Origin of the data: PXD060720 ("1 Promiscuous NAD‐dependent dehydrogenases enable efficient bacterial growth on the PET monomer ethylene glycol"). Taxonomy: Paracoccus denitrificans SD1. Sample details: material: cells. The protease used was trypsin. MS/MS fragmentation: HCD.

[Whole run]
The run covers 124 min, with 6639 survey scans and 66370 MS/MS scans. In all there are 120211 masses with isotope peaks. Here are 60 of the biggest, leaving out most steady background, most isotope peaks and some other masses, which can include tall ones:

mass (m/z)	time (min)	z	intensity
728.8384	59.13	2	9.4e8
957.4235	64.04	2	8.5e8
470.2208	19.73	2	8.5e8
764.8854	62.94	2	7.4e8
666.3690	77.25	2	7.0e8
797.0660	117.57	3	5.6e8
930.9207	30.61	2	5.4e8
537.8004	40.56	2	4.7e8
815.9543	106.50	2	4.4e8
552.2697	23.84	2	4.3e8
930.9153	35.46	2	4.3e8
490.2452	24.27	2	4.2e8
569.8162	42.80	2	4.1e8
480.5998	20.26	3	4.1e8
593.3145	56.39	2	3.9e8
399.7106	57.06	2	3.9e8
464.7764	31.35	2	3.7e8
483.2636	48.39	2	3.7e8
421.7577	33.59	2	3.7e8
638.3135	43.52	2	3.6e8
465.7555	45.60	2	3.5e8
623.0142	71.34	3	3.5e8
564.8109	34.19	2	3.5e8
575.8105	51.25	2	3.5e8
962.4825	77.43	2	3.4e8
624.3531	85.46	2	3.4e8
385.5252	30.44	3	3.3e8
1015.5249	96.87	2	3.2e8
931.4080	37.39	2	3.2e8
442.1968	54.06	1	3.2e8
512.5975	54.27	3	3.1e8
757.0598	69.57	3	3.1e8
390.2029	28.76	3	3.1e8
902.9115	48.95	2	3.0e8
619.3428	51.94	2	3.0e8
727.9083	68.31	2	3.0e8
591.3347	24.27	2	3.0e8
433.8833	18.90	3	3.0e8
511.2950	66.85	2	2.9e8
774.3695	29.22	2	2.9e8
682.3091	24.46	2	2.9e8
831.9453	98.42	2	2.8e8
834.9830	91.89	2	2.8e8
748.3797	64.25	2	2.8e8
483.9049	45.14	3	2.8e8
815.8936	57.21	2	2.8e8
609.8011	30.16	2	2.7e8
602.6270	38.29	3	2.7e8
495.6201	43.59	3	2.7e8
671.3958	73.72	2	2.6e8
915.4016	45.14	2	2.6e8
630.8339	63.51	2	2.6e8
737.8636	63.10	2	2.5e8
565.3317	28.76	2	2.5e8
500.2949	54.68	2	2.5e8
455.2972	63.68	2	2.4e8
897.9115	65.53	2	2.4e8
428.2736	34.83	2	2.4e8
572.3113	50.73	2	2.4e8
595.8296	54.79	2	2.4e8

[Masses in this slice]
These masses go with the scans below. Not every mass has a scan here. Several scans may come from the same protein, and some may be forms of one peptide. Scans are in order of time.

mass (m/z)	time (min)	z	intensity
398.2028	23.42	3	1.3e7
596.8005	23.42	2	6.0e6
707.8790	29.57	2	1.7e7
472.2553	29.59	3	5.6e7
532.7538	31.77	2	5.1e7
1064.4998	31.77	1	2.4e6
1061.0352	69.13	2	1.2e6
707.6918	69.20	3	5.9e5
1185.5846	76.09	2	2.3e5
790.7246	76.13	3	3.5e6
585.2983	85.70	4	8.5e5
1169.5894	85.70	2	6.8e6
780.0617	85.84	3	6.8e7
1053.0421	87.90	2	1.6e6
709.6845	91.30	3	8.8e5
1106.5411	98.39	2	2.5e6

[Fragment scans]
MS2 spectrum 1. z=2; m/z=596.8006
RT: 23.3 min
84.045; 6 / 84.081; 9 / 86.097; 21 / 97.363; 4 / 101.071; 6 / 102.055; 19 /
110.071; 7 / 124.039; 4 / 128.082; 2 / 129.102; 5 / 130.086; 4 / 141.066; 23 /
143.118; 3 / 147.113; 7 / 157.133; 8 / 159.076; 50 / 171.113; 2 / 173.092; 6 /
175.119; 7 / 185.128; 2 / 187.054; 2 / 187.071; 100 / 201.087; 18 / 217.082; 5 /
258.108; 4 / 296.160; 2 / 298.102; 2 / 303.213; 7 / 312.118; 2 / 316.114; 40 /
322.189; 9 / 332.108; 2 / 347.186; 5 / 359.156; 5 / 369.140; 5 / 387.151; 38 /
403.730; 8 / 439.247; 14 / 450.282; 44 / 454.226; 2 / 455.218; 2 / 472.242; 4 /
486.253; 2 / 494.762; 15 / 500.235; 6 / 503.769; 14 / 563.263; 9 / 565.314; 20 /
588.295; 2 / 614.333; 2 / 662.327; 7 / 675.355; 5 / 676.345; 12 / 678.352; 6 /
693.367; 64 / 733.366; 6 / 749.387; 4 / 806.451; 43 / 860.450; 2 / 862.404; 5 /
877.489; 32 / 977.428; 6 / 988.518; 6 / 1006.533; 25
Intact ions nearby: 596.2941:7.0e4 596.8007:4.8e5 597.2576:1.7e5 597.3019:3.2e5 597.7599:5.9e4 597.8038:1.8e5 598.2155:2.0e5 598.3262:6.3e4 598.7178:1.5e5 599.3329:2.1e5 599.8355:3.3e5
Fragment annotation: 147.11 (y1), 303.21 (y2), 450.28 (y3), 565.31 (y4), 693.37 (y5), 347.19 (y5^2+), 806.45 (y6), 403.73 (y6^2+), 877.49 (y7), 439.25 (y7^2+), 1006.53 (y8), 503.77 (y8^2+), 187.07 (b2), 316.11 (b3), 387.15 (b4), 500.24 (b5), 129.10 (y1-H2O), 130.09 (y1-NH3), 675.36 (y5-H2O), 676.35 (y5-NH3), 988.52 (y8-H2O), 494.76 (y8-H2O^2+), 298.10 (b3-H2O), 369.14 (b4-H2O), 159.08 (a2), 359.16 (a4), 472.24 (a5), 157.13 (int AI-CO), 173.09 (int EA-CO), 185.13 (int AI), 201.09 (int EA), 84.05 (E-H2O immonium), 84.08 (K-NH3 immonium), 86.10 (L/I immonium), 101.07 (Q immonium), 102.06 (E immonium)
Potential peptides: {"GEEAIQDFRK": 0.99}
Apparently also in the isolation window: TDDEAVAEMGR/2 at m/z 597.26, with 175.12 (y1), 217.08 (b2), 332.11 (b3), 563.26 (y5), 662.33 (y6), 733.37 (y7), 862.40 (y8)

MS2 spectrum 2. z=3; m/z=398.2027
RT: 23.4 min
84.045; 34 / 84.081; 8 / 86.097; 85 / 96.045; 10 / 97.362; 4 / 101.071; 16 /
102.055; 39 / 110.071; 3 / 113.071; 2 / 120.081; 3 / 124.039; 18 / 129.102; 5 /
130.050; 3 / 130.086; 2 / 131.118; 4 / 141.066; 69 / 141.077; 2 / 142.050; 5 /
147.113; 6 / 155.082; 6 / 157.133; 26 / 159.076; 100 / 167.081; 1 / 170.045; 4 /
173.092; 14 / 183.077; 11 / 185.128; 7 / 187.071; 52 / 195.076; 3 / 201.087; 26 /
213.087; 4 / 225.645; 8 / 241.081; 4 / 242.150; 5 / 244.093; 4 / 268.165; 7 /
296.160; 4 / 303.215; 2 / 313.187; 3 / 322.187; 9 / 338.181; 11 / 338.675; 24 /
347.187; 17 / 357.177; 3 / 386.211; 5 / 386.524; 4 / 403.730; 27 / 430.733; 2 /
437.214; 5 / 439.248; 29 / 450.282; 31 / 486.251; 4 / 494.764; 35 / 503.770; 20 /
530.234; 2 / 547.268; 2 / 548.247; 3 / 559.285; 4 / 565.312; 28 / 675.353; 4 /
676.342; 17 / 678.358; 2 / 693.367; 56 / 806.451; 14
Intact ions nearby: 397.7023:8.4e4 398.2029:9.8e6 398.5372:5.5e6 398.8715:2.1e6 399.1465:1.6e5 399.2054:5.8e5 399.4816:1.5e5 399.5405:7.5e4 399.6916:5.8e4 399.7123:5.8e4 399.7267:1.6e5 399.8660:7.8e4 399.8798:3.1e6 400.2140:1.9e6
Same neutral mass as scan 1, in a different charge state and at about the same time. The peaks in common include that scan's y3, y4, y5, y5^2+, y6, y6^2+, y7^2+ and y8^2+.
Fragment annotation: 147.11 (y1), 303.22 (y2), 450.28 (y3), 225.65 (y3^2+), 565.31 (y4), 693.37 (y5), 347.19 (y5^2+), 806.45 (y6), 403.73 (y6^2+), 439.25 (y7^2+), 503.77 (y8^2+), 187.07 (b2), 129.10 (y1-H2O), 130.09 (y1-NH3), 675.35 (y5-H2O), 676.34 (y5-NH3), 338.18 (y5-H2O^2+), 338.68 (y5-NH3^2+), 430.73 (y7-NH3^2+), 494.76 (y8-H2O^2+), 559.29 (y9-H2O^2+), 159.08 (a2), 157.13 (int AI-CO), 173.09 (int EA-CO), 183.08 (int EA-H2O), 185.13 (int AI), 201.09 (int EA), 242.15 (int IQ), 244.09 (int QD), 313.19 (int AIQ), 357.18 (int IQD), 84.05 (E-H2O immonium), 84.08 (K-NH3 immonium), 86.10 (L/I immonium), 101.07 (Q immonium), 102.06 (E immonium), 120.08 (F immonium)
Potential peptides: {"GEEAIQDFRK": 0.99}

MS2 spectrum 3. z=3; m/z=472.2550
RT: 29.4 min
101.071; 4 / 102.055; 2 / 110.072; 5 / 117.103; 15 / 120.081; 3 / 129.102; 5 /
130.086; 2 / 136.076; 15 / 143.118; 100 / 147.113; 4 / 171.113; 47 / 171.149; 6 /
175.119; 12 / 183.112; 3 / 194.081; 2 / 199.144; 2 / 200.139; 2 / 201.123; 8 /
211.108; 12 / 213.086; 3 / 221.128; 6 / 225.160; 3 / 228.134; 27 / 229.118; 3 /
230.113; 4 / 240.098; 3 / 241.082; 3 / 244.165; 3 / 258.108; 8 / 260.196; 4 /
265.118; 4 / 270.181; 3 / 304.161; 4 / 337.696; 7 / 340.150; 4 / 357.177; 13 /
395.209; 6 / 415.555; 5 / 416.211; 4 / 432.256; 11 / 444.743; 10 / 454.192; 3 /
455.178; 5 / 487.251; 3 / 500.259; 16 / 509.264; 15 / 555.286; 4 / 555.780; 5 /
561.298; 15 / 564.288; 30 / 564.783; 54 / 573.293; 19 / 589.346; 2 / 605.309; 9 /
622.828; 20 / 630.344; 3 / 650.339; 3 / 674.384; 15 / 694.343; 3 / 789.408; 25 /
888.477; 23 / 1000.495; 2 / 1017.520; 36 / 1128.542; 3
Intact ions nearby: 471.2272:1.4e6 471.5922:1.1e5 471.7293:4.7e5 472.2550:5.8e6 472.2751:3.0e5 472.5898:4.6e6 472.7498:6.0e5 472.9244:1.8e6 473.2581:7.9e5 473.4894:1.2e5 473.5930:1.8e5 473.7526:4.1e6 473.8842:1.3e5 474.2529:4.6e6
Fragment annotation: 175.12 (y1), 304.16 (y2), 432.26 (y3), 561.30 (y4), 674.38 (y5), 337.70 (y5^2+), 789.41 (y6), 395.21 (y6^2+), 888.48 (y7), 444.74 (y7^2+), 1017.52 (y8), 509.26 (y8^2+), 573.29 (y9^2+), 622.83 (y10^2+), 415.56 (y10^3+), 171.11 (b2), 270.18 (b3), 1000.50 (y8-NH3), 500.26 (y8-H2O^2+), 564.29 (y9-H2O^2+), 564.78 (y9-NH3^2+), 143.12 (a2), 171.15 (int VV-CO), 199.14 (int VV), 200.14 (int VQ-CO), 201.12 (int EV-CO), 211.11 (int EV-H2O), 228.13 (int VQ), 229.12 (int EV), 230.11 (int QE-CO), 240.10 (int QE-H2O), 258.11 (int QE), 357.18 (int VQE), 101.07 (Q immonium), 102.06 (E immonium)
Potential peptides: {"AVVQEVDIEKER": 0.99}

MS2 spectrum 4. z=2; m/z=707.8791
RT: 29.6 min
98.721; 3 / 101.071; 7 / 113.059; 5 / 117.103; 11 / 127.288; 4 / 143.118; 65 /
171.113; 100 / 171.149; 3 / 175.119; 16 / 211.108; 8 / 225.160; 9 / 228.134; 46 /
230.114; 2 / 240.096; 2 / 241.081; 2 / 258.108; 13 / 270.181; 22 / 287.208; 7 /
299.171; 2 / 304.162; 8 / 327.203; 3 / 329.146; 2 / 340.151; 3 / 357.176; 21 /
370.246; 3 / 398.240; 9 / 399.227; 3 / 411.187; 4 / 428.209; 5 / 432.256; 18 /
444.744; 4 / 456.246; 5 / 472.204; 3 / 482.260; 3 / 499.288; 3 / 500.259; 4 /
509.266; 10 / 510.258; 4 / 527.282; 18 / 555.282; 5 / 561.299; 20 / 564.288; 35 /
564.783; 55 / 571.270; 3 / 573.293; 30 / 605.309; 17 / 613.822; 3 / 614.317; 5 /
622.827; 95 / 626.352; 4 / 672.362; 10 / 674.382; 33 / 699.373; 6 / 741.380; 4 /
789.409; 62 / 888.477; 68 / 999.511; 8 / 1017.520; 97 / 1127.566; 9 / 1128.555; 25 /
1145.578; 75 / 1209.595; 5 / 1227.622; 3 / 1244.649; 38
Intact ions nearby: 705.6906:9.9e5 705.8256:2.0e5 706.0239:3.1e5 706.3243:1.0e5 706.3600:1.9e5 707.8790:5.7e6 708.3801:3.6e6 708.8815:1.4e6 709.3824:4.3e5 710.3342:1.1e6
The same neutral mass as scan 3, at another charge and at about the same time. Shared peaks include scan 3's y5, y6, y7, y7^2+, y8, y8^2+, y9^2+ and y10^2+.
Fragment annotation: 175.12 (y1), 304.16 (y2), 432.26 (y3), 561.30 (y4), 674.38 (y5), 789.41 (y6), 888.48 (y7), 444.74 (y7^2+), 1017.52 (y8), 509.27 (y8^2+), 1145.58 (y9), 573.29 (y9^2+), 1244.65 (y10), 622.83 (y10^2+), 672.36 (y11^2+), 171.11 (b2), 270.18 (b3), 398.24 (b4), 527.28 (b5), 626.35 (b6), 741.38 (b7), 999.51 (y8-H2O), 500.26 (y8-H2O^2+), 1127.57 (y9-H2O), 1128.56 (y9-NH3), 564.29 (y9-H2O^2+), 564.78 (y9-NH3^2+), 1227.62 (y10-NH3), 613.82 (y10-H2O^2+), 614.32 (y10-NH3^2+), 510.26 (b5-NH3), 143.12 (a2), 370.25 (a4), 499.29 (a5), 699.37 (precursor-NH3^2+), 228.13 (int VQ), 230.11 (int QE-CO), 240.10 (int QE-H2O), 258.11 (int QE), 327.20 (int VVQ), 357.18 (int VQE), 456.25 (int VVQE), 472.20 (int QEVD), 101.07 (Q immonium)
Potential peptides: {"AVVQEVDIEKER": 0.99}

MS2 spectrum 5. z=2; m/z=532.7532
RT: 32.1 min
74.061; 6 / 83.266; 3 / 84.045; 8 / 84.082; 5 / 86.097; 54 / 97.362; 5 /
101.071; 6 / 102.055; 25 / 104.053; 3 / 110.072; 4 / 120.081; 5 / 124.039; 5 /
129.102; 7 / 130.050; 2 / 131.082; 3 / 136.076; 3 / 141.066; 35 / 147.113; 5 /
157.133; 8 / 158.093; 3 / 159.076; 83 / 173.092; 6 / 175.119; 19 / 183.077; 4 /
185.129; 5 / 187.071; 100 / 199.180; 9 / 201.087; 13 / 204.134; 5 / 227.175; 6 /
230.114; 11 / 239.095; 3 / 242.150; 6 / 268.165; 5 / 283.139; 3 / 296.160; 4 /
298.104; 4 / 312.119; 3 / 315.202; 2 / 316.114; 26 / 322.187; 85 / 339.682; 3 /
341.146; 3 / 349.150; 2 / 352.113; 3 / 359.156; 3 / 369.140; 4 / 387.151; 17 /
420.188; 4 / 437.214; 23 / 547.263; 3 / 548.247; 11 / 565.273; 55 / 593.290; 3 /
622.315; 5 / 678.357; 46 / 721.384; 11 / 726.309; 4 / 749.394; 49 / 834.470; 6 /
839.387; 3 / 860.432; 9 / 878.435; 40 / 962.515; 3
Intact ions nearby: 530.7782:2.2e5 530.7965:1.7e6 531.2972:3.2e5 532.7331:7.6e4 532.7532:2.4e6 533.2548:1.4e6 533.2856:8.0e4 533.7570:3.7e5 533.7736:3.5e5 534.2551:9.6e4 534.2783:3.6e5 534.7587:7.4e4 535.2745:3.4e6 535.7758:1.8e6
Compared with scan 2, the neutral mass is about 128.09 Da lighter. The peaks in common include that scan's b2. Moved by the same mass, divided by the ion's charge: scan 2's y2 to 175.12 (y1 here), y3 to 322.19 (y2 here), y4 to 437.21 (y3 here), y5 to 565.27 (y4 here), y5^2+ to 283.14 (y4^2+ here).
Fragment annotation: 175.12 (y1), 322.19 (y2), 437.21 (y3), 565.27 (y4), 283.14 (y4^2+), 678.36 (y5), 339.68 (y5^2+), 749.39 (y6), 878.44 (y7), 187.07 (b2), 316.11 (b3), 387.15 (b4), 158.09 (y1-NH3), 420.19 (y3-NH3), 547.26 (y4-H2O), 548.25 (y4-NH3), 860.43 (y7-H2O), 298.10 (b3-H2O), 369.14 (b4-H2O), 159.08 (a2), 359.16 (a4), 157.13 (int AI-CO), 173.09 (int EA-CO), 183.08 (int EA-H2O), 185.13 (int AI), 201.09 (int EA), 242.15 (int IQ), 84.05 (E-H2O immonium), 86.10 (L/I immonium), 101.07 (Q immonium), 102.06 (E immonium), 120.08 (F immonium)
Potential peptides: {"GEEAIQDFR": 0.99}

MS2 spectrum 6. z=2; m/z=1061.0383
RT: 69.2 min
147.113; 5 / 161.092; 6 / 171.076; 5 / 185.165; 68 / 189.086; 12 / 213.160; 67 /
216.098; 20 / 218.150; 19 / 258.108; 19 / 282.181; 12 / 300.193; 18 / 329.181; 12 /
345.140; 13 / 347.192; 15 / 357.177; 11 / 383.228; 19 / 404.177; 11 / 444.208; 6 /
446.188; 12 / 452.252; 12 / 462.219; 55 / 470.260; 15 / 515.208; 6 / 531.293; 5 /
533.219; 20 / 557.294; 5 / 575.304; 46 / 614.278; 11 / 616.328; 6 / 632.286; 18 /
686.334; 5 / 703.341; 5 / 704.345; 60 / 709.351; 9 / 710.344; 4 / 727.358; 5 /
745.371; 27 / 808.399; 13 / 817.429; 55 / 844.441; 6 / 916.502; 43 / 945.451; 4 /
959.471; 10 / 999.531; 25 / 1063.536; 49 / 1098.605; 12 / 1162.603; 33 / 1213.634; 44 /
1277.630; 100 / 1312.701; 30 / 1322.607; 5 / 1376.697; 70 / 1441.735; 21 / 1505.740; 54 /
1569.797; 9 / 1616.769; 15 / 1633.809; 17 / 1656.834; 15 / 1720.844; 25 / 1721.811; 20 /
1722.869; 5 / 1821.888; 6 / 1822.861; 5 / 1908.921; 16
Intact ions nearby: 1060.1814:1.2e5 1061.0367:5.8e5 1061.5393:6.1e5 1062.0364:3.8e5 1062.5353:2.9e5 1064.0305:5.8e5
Fragment annotation: 147.11 (y1), 218.15 (y2), 347.19 (y3), 462.22 (y4), 575.30 (y5), 704.35 (y6), 817.43 (y7), 916.50 (y8), 1063.54 (y9), 1162.60 (y10), 1277.63 (y11), 1376.70 (y12), 1505.74 (y13), 1633.81 (y14), 1720.84 (y15), 1821.89 (y16), 1908.92 (y17), 213.16 (b2), 300.19 (b3), 616.33 (b6), 745.37 (b7), 844.44 (b8), 959.47 (b9), 329.18 (y3-H2O), 444.21 (y4-H2O), 557.29 (y5-H2O), 686.33 (y6-H2O), 999.53 (y9-CH4SO), 1098.61 (y10-CH4SO), 1213.63 (y11-CH4SO), 1312.70 (y12-CH4SO), 1441.74 (y13-CH4SO), 1569.80 (y14-CH4SO), 1616.77 (y14-NH3), 808.40 (y14-H2O^2+), 1656.83 (y15-CH4SO), 282.18 (b3-H2O), 383.23 (b4-H2O), 470.26 (b5-H2O), 727.36 (b7-H2O), 185.17 (a2), 161.09 (int ST-CO), 171.08 (int ST-H2O), 189.09 (int ST), 216.10 (int SQ), 258.11 (int QE), 345.14 (int SQE), 357.18 (int QEV), 404.18 (int STSQ), 446.19 (int TSQE)
Potential peptides: {"IVSTSQEVDVM(ox)VLEIDEAK": 0.99}

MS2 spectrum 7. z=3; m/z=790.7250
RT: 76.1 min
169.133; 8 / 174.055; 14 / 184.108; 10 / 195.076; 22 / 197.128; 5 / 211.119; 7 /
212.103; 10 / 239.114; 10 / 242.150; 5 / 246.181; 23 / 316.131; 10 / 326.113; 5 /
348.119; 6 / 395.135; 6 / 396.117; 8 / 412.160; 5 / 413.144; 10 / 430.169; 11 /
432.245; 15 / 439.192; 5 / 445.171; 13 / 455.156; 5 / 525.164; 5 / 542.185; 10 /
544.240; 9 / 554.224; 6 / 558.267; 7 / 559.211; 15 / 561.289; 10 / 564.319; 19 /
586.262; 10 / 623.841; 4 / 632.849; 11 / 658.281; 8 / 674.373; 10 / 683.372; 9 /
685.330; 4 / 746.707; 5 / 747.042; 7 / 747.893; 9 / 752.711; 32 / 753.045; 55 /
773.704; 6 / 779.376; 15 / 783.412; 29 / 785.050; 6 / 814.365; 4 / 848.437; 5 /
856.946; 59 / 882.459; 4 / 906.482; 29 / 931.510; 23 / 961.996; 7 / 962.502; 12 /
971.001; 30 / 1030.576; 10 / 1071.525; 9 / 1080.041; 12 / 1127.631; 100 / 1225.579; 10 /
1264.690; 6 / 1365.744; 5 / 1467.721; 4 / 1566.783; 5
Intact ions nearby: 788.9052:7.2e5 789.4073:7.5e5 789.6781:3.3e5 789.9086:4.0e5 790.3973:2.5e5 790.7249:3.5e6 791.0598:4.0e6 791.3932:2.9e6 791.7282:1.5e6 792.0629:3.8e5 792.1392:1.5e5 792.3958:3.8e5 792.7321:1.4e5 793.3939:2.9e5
Fragment annotation: 246.18 (y2), 432.25 (y4), 561.29 (y5), 674.37 (y6), 931.51 (y9), 1030.58 (y10), 1127.63 (y11), 564.32 (y11^2+), 1264.69 (y12), 632.85 (y12^2+), 1365.74 (y13), 683.37 (y13^2+), 747.89 (y14^2+), 783.41 (y15^2+), 856.95 (y16^2+), 906.48 (y17^2+), 971.00 (y18^2+), 1080.04 (y19^2+), 752.71 (y20^3+), 212.10 (b2), 430.17 (b3), 559.21 (b4), 658.28 (b5), 623.84 (y12-H2O^2+), 848.44 (y16-NH3^2+), 962.00 (y18-H2O^2+), 1071.53 (y19-NH3^2+), 195.08 (b2-NH3), 412.16 (b3-H2O), 413.14 (b3-NH3), 542.19 (b4-NH3), 184.11 (a2), 785.05 (precursor-NH3^3+), 169.13 (int PV-CO), 197.13 (int PV), 211.12 (int TH-CO), 239.11 (int TH), 316.13 (int PW(diox)), 348.12 (int W(diox)E), 439.19 (int AETH), 445.17 (int PW(diox)E), 544.24 (int PW(diox)EV), 753.05 (y20^3+ 13C), 962.50 (y18-H2O^2+ 13C)
Potential peptides: {"NPW(diox)EVFAETHPVGTVIEGEVK": 0.90}

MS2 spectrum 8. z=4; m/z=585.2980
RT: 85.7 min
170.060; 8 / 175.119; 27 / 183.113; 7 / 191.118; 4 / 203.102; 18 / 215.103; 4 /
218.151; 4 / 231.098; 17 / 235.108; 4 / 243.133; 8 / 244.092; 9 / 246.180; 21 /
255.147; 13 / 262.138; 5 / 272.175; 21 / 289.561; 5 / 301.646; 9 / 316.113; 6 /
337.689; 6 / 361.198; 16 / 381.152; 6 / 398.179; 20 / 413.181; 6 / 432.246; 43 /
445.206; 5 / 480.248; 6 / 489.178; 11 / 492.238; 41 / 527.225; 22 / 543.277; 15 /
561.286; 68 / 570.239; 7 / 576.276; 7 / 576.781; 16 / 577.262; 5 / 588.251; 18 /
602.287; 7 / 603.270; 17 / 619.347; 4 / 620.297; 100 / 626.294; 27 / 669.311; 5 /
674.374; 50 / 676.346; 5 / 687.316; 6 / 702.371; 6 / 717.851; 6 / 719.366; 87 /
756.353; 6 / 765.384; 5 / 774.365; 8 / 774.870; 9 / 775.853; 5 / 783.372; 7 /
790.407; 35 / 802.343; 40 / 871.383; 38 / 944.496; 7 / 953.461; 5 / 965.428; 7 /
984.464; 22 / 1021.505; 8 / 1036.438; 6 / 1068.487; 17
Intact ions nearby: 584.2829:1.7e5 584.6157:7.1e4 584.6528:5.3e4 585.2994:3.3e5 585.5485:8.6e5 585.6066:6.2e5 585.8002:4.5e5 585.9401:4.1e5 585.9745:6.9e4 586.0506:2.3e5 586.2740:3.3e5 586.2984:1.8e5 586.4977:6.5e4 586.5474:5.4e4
Relative to scan 7, this peptide measures about 31.99 Da lighter. The peaks in common include scan 7's y2, y4, y5 and y6. Shifted by that mass: that scan's b3 to 398.18, b4 to 527.23, b5 to 626.29.
Fragment annotation: 246.18 (y2), 432.25 (y4), 561.29 (y5), 674.37 (y6), 337.69 (y6^2+), 398.18 (b3), 527.23 (b4), 626.29 (b5), 783.37 (b14^2+), 543.28 (y5-H2O), 381.15 (b3-NH3), 774.37 (b14-H2O^2+), 774.87 (b14-NH3^2+), 316.11 (int EGE), 413.18 (int PWE)
Potential peptides: {"NPWEVFAETHPVGTVIEGEVK": 0.90}
Apparently also in the isolation window: TEEEVVDYAVQMWR/3 at m/z 585.61, with 175.12 (y1), 231.10 (b2), 361.20 (y2), 492.24 (y3), 588.25 (b5), 620.30 (y4), 687.32 (b6), 719.37 (y5), 790.41 (y6), 802.34 (b7), 953.46 (y7), 1068.49 (y8)

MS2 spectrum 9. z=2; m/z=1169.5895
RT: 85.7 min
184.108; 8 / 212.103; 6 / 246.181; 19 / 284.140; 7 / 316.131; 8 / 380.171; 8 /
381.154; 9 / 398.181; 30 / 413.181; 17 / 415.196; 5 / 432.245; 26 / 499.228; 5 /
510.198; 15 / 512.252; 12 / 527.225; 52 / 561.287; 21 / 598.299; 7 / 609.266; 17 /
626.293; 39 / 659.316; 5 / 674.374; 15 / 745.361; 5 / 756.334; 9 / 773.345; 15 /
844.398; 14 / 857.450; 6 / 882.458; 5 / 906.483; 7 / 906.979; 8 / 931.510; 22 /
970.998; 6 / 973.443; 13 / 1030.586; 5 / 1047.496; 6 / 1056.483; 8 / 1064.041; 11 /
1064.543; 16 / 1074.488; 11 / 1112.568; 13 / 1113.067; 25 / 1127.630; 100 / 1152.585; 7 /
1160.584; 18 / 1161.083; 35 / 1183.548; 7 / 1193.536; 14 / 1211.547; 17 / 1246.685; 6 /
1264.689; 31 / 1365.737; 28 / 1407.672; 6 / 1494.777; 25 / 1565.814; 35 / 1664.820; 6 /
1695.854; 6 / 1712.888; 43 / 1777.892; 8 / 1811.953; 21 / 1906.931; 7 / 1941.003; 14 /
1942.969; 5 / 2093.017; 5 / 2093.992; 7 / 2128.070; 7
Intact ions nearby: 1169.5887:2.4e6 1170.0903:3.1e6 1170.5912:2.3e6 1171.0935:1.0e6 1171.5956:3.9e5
Same neutral mass as scan 8, in a different charge state and at about the same time. Recurring here: scan 8's b3, b4, b5, y2, y4, y5 and y6.
Fragment annotation: 246.18 (y2), 432.25 (y4), 561.29 (y5), 674.37 (y6), 931.51 (y9), 1030.59 (y10), 1127.63 (y11), 1264.69 (y12), 1365.74 (y13), 1494.78 (y14), 1565.81 (y15), 1712.89 (y16), 1811.95 (y17), 906.48 (y17^2+), 1941.00 (y18), 971.00 (y18^2+), 1064.04 (y19^2+), 1112.57 (y20^2+), 212.10 (b2), 398.18 (b3), 527.23 (b4), 626.29 (b5), 844.40 (b7), 973.44 (b8), 1074.49 (b9), 1211.55 (b10), 1407.67 (b12), 1664.82 (b15), 1777.89 (b16), 1906.93 (b17), 1246.69 (y12-H2O), 1695.85 (y16-NH3), 380.17 (b3-H2O), 381.15 (b3-NH3), 510.20 (b4-NH3), 609.27 (b5-NH3), 756.33 (b6-NH3), 1056.48 (b9-H2O), 1193.54 (b10-H2O), 184.11 (a2), 499.23 (a4), 598.30 (a5), 1183.55 (a10), 1160.58 (precursor-H2O^2+), 1161.08 (precursor-NH3^2+), 284.14 (int PW), 316.13 (int WE), 413.18 (int PWE), 415.20 (int WEV), 512.25 (int PWEV), 659.32 (int PWEVF), 906.98 (y17^2+ 13C), 1064.54 (y19^2+ 13C), 1113.07 (y20^2+ 13C)
Potential peptides: {"NPWEVFAETHPVGTVIEGEVK": 0.99}

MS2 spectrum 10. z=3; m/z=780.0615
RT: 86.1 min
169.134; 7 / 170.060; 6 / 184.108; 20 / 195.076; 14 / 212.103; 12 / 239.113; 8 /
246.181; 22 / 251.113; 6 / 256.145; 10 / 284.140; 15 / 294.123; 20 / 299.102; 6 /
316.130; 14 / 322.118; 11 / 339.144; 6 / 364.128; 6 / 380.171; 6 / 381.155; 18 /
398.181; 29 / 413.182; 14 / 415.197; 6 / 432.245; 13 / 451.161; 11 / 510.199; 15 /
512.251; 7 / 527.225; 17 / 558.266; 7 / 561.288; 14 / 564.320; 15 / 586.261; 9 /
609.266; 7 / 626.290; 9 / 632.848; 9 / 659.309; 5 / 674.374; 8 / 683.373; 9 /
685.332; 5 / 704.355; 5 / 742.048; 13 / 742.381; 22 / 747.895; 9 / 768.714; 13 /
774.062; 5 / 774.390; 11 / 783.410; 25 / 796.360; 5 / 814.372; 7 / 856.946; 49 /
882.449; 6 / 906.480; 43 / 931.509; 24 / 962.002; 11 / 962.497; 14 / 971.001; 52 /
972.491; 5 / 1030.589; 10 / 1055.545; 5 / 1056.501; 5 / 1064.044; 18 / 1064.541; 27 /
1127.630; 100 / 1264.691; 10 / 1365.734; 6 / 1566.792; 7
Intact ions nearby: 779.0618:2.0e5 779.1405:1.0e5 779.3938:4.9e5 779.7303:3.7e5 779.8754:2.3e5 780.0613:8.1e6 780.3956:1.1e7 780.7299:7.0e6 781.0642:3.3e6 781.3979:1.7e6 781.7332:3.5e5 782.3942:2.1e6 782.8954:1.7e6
Same neutral mass as scan 8, in a different charge state and at about the same time. Recurring here: that scan's b3, b4, b5, y2, y4, y5 and y6.
Fragment annotation: 246.18 (y2), 432.25 (y4), 561.29 (y5), 674.37 (y6), 931.51 (y9), 1127.63 (y11), 564.32 (y11^2+), 1264.69 (y12), 632.85 (y12^2+), 1365.73 (y13), 683.37 (y13^2+), 747.90 (y14^2+), 783.41 (y15^2+), 856.95 (y16^2+), 906.48 (y17^2+), 971.00 (y18^2+), 1064.04 (y19^2+), 742.05 (y20^3+), 212.10 (b2), 398.18 (b3), 527.23 (b4), 626.29 (b5), 962.00 (y18-H2O^2+), 962.50 (y18-NH3^2+), 195.08 (b2-NH3), 380.17 (b3-H2O), 381.16 (b3-NH3), 510.20 (b4-NH3), 609.27 (b5-NH3), 184.11 (a2), 774.06 (precursor-H2O^3+), 774.39 (precursor-NH3^3+), 239.11 (int TH), 256.15 (int PW-CO), 284.14 (int PW), 316.13 (int WE), 413.18 (int PWE), 415.20 (int WEV), 512.25 (int PWEV), 742.38 (y20^3+ 13C), 1064.54 (y19^2+ 13C)
Potential peptides: {"NPWEVFAETHPVGTVIEGEVK": 0.99}

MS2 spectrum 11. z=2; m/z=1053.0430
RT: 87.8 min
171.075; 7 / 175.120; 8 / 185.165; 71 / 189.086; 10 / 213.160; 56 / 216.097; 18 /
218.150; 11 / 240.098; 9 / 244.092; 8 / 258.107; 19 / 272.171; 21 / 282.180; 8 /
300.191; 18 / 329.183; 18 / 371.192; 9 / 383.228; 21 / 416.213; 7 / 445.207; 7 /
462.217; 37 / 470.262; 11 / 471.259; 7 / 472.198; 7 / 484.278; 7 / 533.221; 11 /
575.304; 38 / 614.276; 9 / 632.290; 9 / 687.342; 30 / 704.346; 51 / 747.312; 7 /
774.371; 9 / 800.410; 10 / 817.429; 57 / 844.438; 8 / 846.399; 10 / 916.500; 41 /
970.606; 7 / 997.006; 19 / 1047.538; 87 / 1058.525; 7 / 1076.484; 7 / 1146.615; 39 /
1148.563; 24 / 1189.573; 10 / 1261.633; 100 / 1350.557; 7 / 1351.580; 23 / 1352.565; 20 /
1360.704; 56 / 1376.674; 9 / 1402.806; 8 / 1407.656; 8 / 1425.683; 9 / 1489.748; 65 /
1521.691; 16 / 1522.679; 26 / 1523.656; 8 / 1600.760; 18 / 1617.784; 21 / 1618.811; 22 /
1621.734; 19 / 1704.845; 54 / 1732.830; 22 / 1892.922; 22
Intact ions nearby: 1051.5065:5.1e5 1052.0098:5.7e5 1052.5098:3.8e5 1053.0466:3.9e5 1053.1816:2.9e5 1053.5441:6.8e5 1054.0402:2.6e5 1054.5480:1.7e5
Compared with scan 6, the neutral mass is about 15.99 Da lighter. Recurring here: that scan's b3, b8, y2, y4, y5, y6, y7 and y8. Moved by the same mass: that scan's y9 to 1047.54, y10 to 1146.62, y11 to 1261.63, y12 to 1360.70, y13 to 1489.75.
Fragment annotation: 218.15 (y2), 462.22 (y4), 575.30 (y5), 704.35 (y6), 817.43 (y7), 916.50 (y8), 1047.54 (y9), 1146.62 (y10), 1261.63 (y11), 1360.70 (y12), 1489.75 (y13), 1617.78 (y14), 1704.85 (y15), 1892.92 (y17), 213.16 (b2), 300.19 (b3), 844.44 (b8), 1058.53 (b10), 1189.57 (b11), 329.18 (y3-H2O), 800.41 (y7-NH3), 1600.76 (y14-NH3), 282.18 (b3-H2O), 383.23 (b4-H2O), 470.26 (b5-H2O), 185.17 (a2), 171.08 (int ST-H2O), 189.09 (int ST), 216.10 (int SQ), 240.10 (int QE-H2O), 258.11 (int QE)
Potential peptides: {"IVSTSQEVDVMVLEIDEAK": 0.90}

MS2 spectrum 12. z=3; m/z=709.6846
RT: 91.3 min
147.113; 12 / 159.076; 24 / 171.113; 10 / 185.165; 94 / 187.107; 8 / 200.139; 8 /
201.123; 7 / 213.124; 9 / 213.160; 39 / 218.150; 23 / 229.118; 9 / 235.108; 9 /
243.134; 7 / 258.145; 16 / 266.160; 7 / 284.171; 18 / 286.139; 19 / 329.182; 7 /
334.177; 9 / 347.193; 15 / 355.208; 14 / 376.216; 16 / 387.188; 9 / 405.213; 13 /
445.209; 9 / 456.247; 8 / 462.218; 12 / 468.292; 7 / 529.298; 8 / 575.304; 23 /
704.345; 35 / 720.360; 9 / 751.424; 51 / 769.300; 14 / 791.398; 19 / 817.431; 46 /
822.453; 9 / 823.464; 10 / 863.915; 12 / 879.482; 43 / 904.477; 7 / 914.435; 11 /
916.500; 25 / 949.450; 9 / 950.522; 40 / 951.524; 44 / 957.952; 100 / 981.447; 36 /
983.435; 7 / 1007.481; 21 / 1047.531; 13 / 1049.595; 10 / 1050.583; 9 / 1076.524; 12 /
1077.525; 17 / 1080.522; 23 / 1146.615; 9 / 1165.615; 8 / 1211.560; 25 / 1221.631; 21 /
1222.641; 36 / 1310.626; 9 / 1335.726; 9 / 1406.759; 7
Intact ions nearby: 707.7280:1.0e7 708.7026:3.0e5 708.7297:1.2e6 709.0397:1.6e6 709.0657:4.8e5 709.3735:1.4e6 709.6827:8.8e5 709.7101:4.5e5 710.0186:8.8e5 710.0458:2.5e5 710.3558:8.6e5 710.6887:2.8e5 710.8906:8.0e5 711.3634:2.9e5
Against scan 11, this peptide measures about 21.96 Da heavier. The peaks in common include scan 11's y2, y4, y5, y6, y7, y8, y9 and y10. Shifted by that mass: scan 11's b11 to 1211.56.
Fragment annotation: 147.11 (y1), 218.15 (y2), 347.19 (y3), 462.22 (y4), 575.30 (y5), 704.35 (y6), 817.43 (y7), 916.50 (y8), 1047.53 (y9), 1146.62 (y10), 863.92 (y15^2+), 914.44 (y16^2+), 957.95 (y17^2+), 1007.48 (y18^2+), 213.16 (b2), 981.45 (b9), 1080.52 (b10), 1211.56 (b11), 1310.63 (b12), 200.14 (y2-H2O), 201.12 (y2-NH3), 329.18 (y3-H2O), 185.17 (a2), 187.11 (int VS), 229.12 (int EV), 243.13 (int LE)
Potential peptides: {"IVSTSQEVDVMVLEIDEAK and a sodium ion in place of a proton (+21.982 Da), position not fixed by the fragments": 0.90}

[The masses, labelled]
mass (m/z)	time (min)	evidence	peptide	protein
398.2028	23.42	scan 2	GEEAIQDFRK	30S ribosomal protein S1 (A1B8K8)
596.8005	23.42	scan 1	GEEAIQDFRK	30S ribosomal protein S1 (A1B8K8)
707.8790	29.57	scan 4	AVVQEVDIEKER	30S ribosomal protein S1 (A1B8K8)
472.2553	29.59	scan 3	AVVQEVDIEKER	30S ribosomal protein S1 (A1B8K8)
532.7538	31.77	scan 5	GEEAIQDFR	30S ribosomal protein S1 (A1B8K8)
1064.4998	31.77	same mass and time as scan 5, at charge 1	GEEAIQDFR	30S ribosomal protein S1 (A1B8K8)
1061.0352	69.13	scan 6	IVSTSQEVDVM(ox)VLEIDEAK	30S ribosomal protein S1 (A1B8K8)
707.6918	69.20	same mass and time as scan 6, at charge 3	IVSTSQEVDVM(ox)VLEIDEAK	30S ribosomal protein S1 (A1B8K8)
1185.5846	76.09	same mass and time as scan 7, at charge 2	NPW(diox)EVFAETHPVGTVIEGEVK	30S ribosomal protein S1 (A1B8K8)
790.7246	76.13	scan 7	NPW(diox)EVFAETHPVGTVIEGEVK	30S ribosomal protein S1 (A1B8K8)
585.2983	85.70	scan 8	NPWEVFAETHPVGTVIEGEVK	30S ribosomal protein S1 (A1B8K8)
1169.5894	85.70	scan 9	NPWEVFAETHPVGTVIEGEVK	30S ribosomal protein S1 (A1B8K8)
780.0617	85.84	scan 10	NPWEVFAETHPVGTVIEGEVK	30S ribosomal protein S1 (A1B8K8)
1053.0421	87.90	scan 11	IVSTSQEVDVMVLEIDEAK	30S ribosomal protein S1 (A1B8K8)
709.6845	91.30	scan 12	IVSTSQEVDVMVLEIDEAK and a sodium ion in place of a proton (+21.982 Da), position not fixed by the fragments	30S ribosomal protein S1 (A1B8K8)
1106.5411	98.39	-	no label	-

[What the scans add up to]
- Scans 1, 2, 3, 4, 5, 6, 7, 8, 9, 10, 11 and 12: 5 peptides of 30S ribosomal protein S1 (Pden_3786, A1B8K8). These scans cover residues 338-356, 369-389, 419-428 and 434-445 of its 571 residues.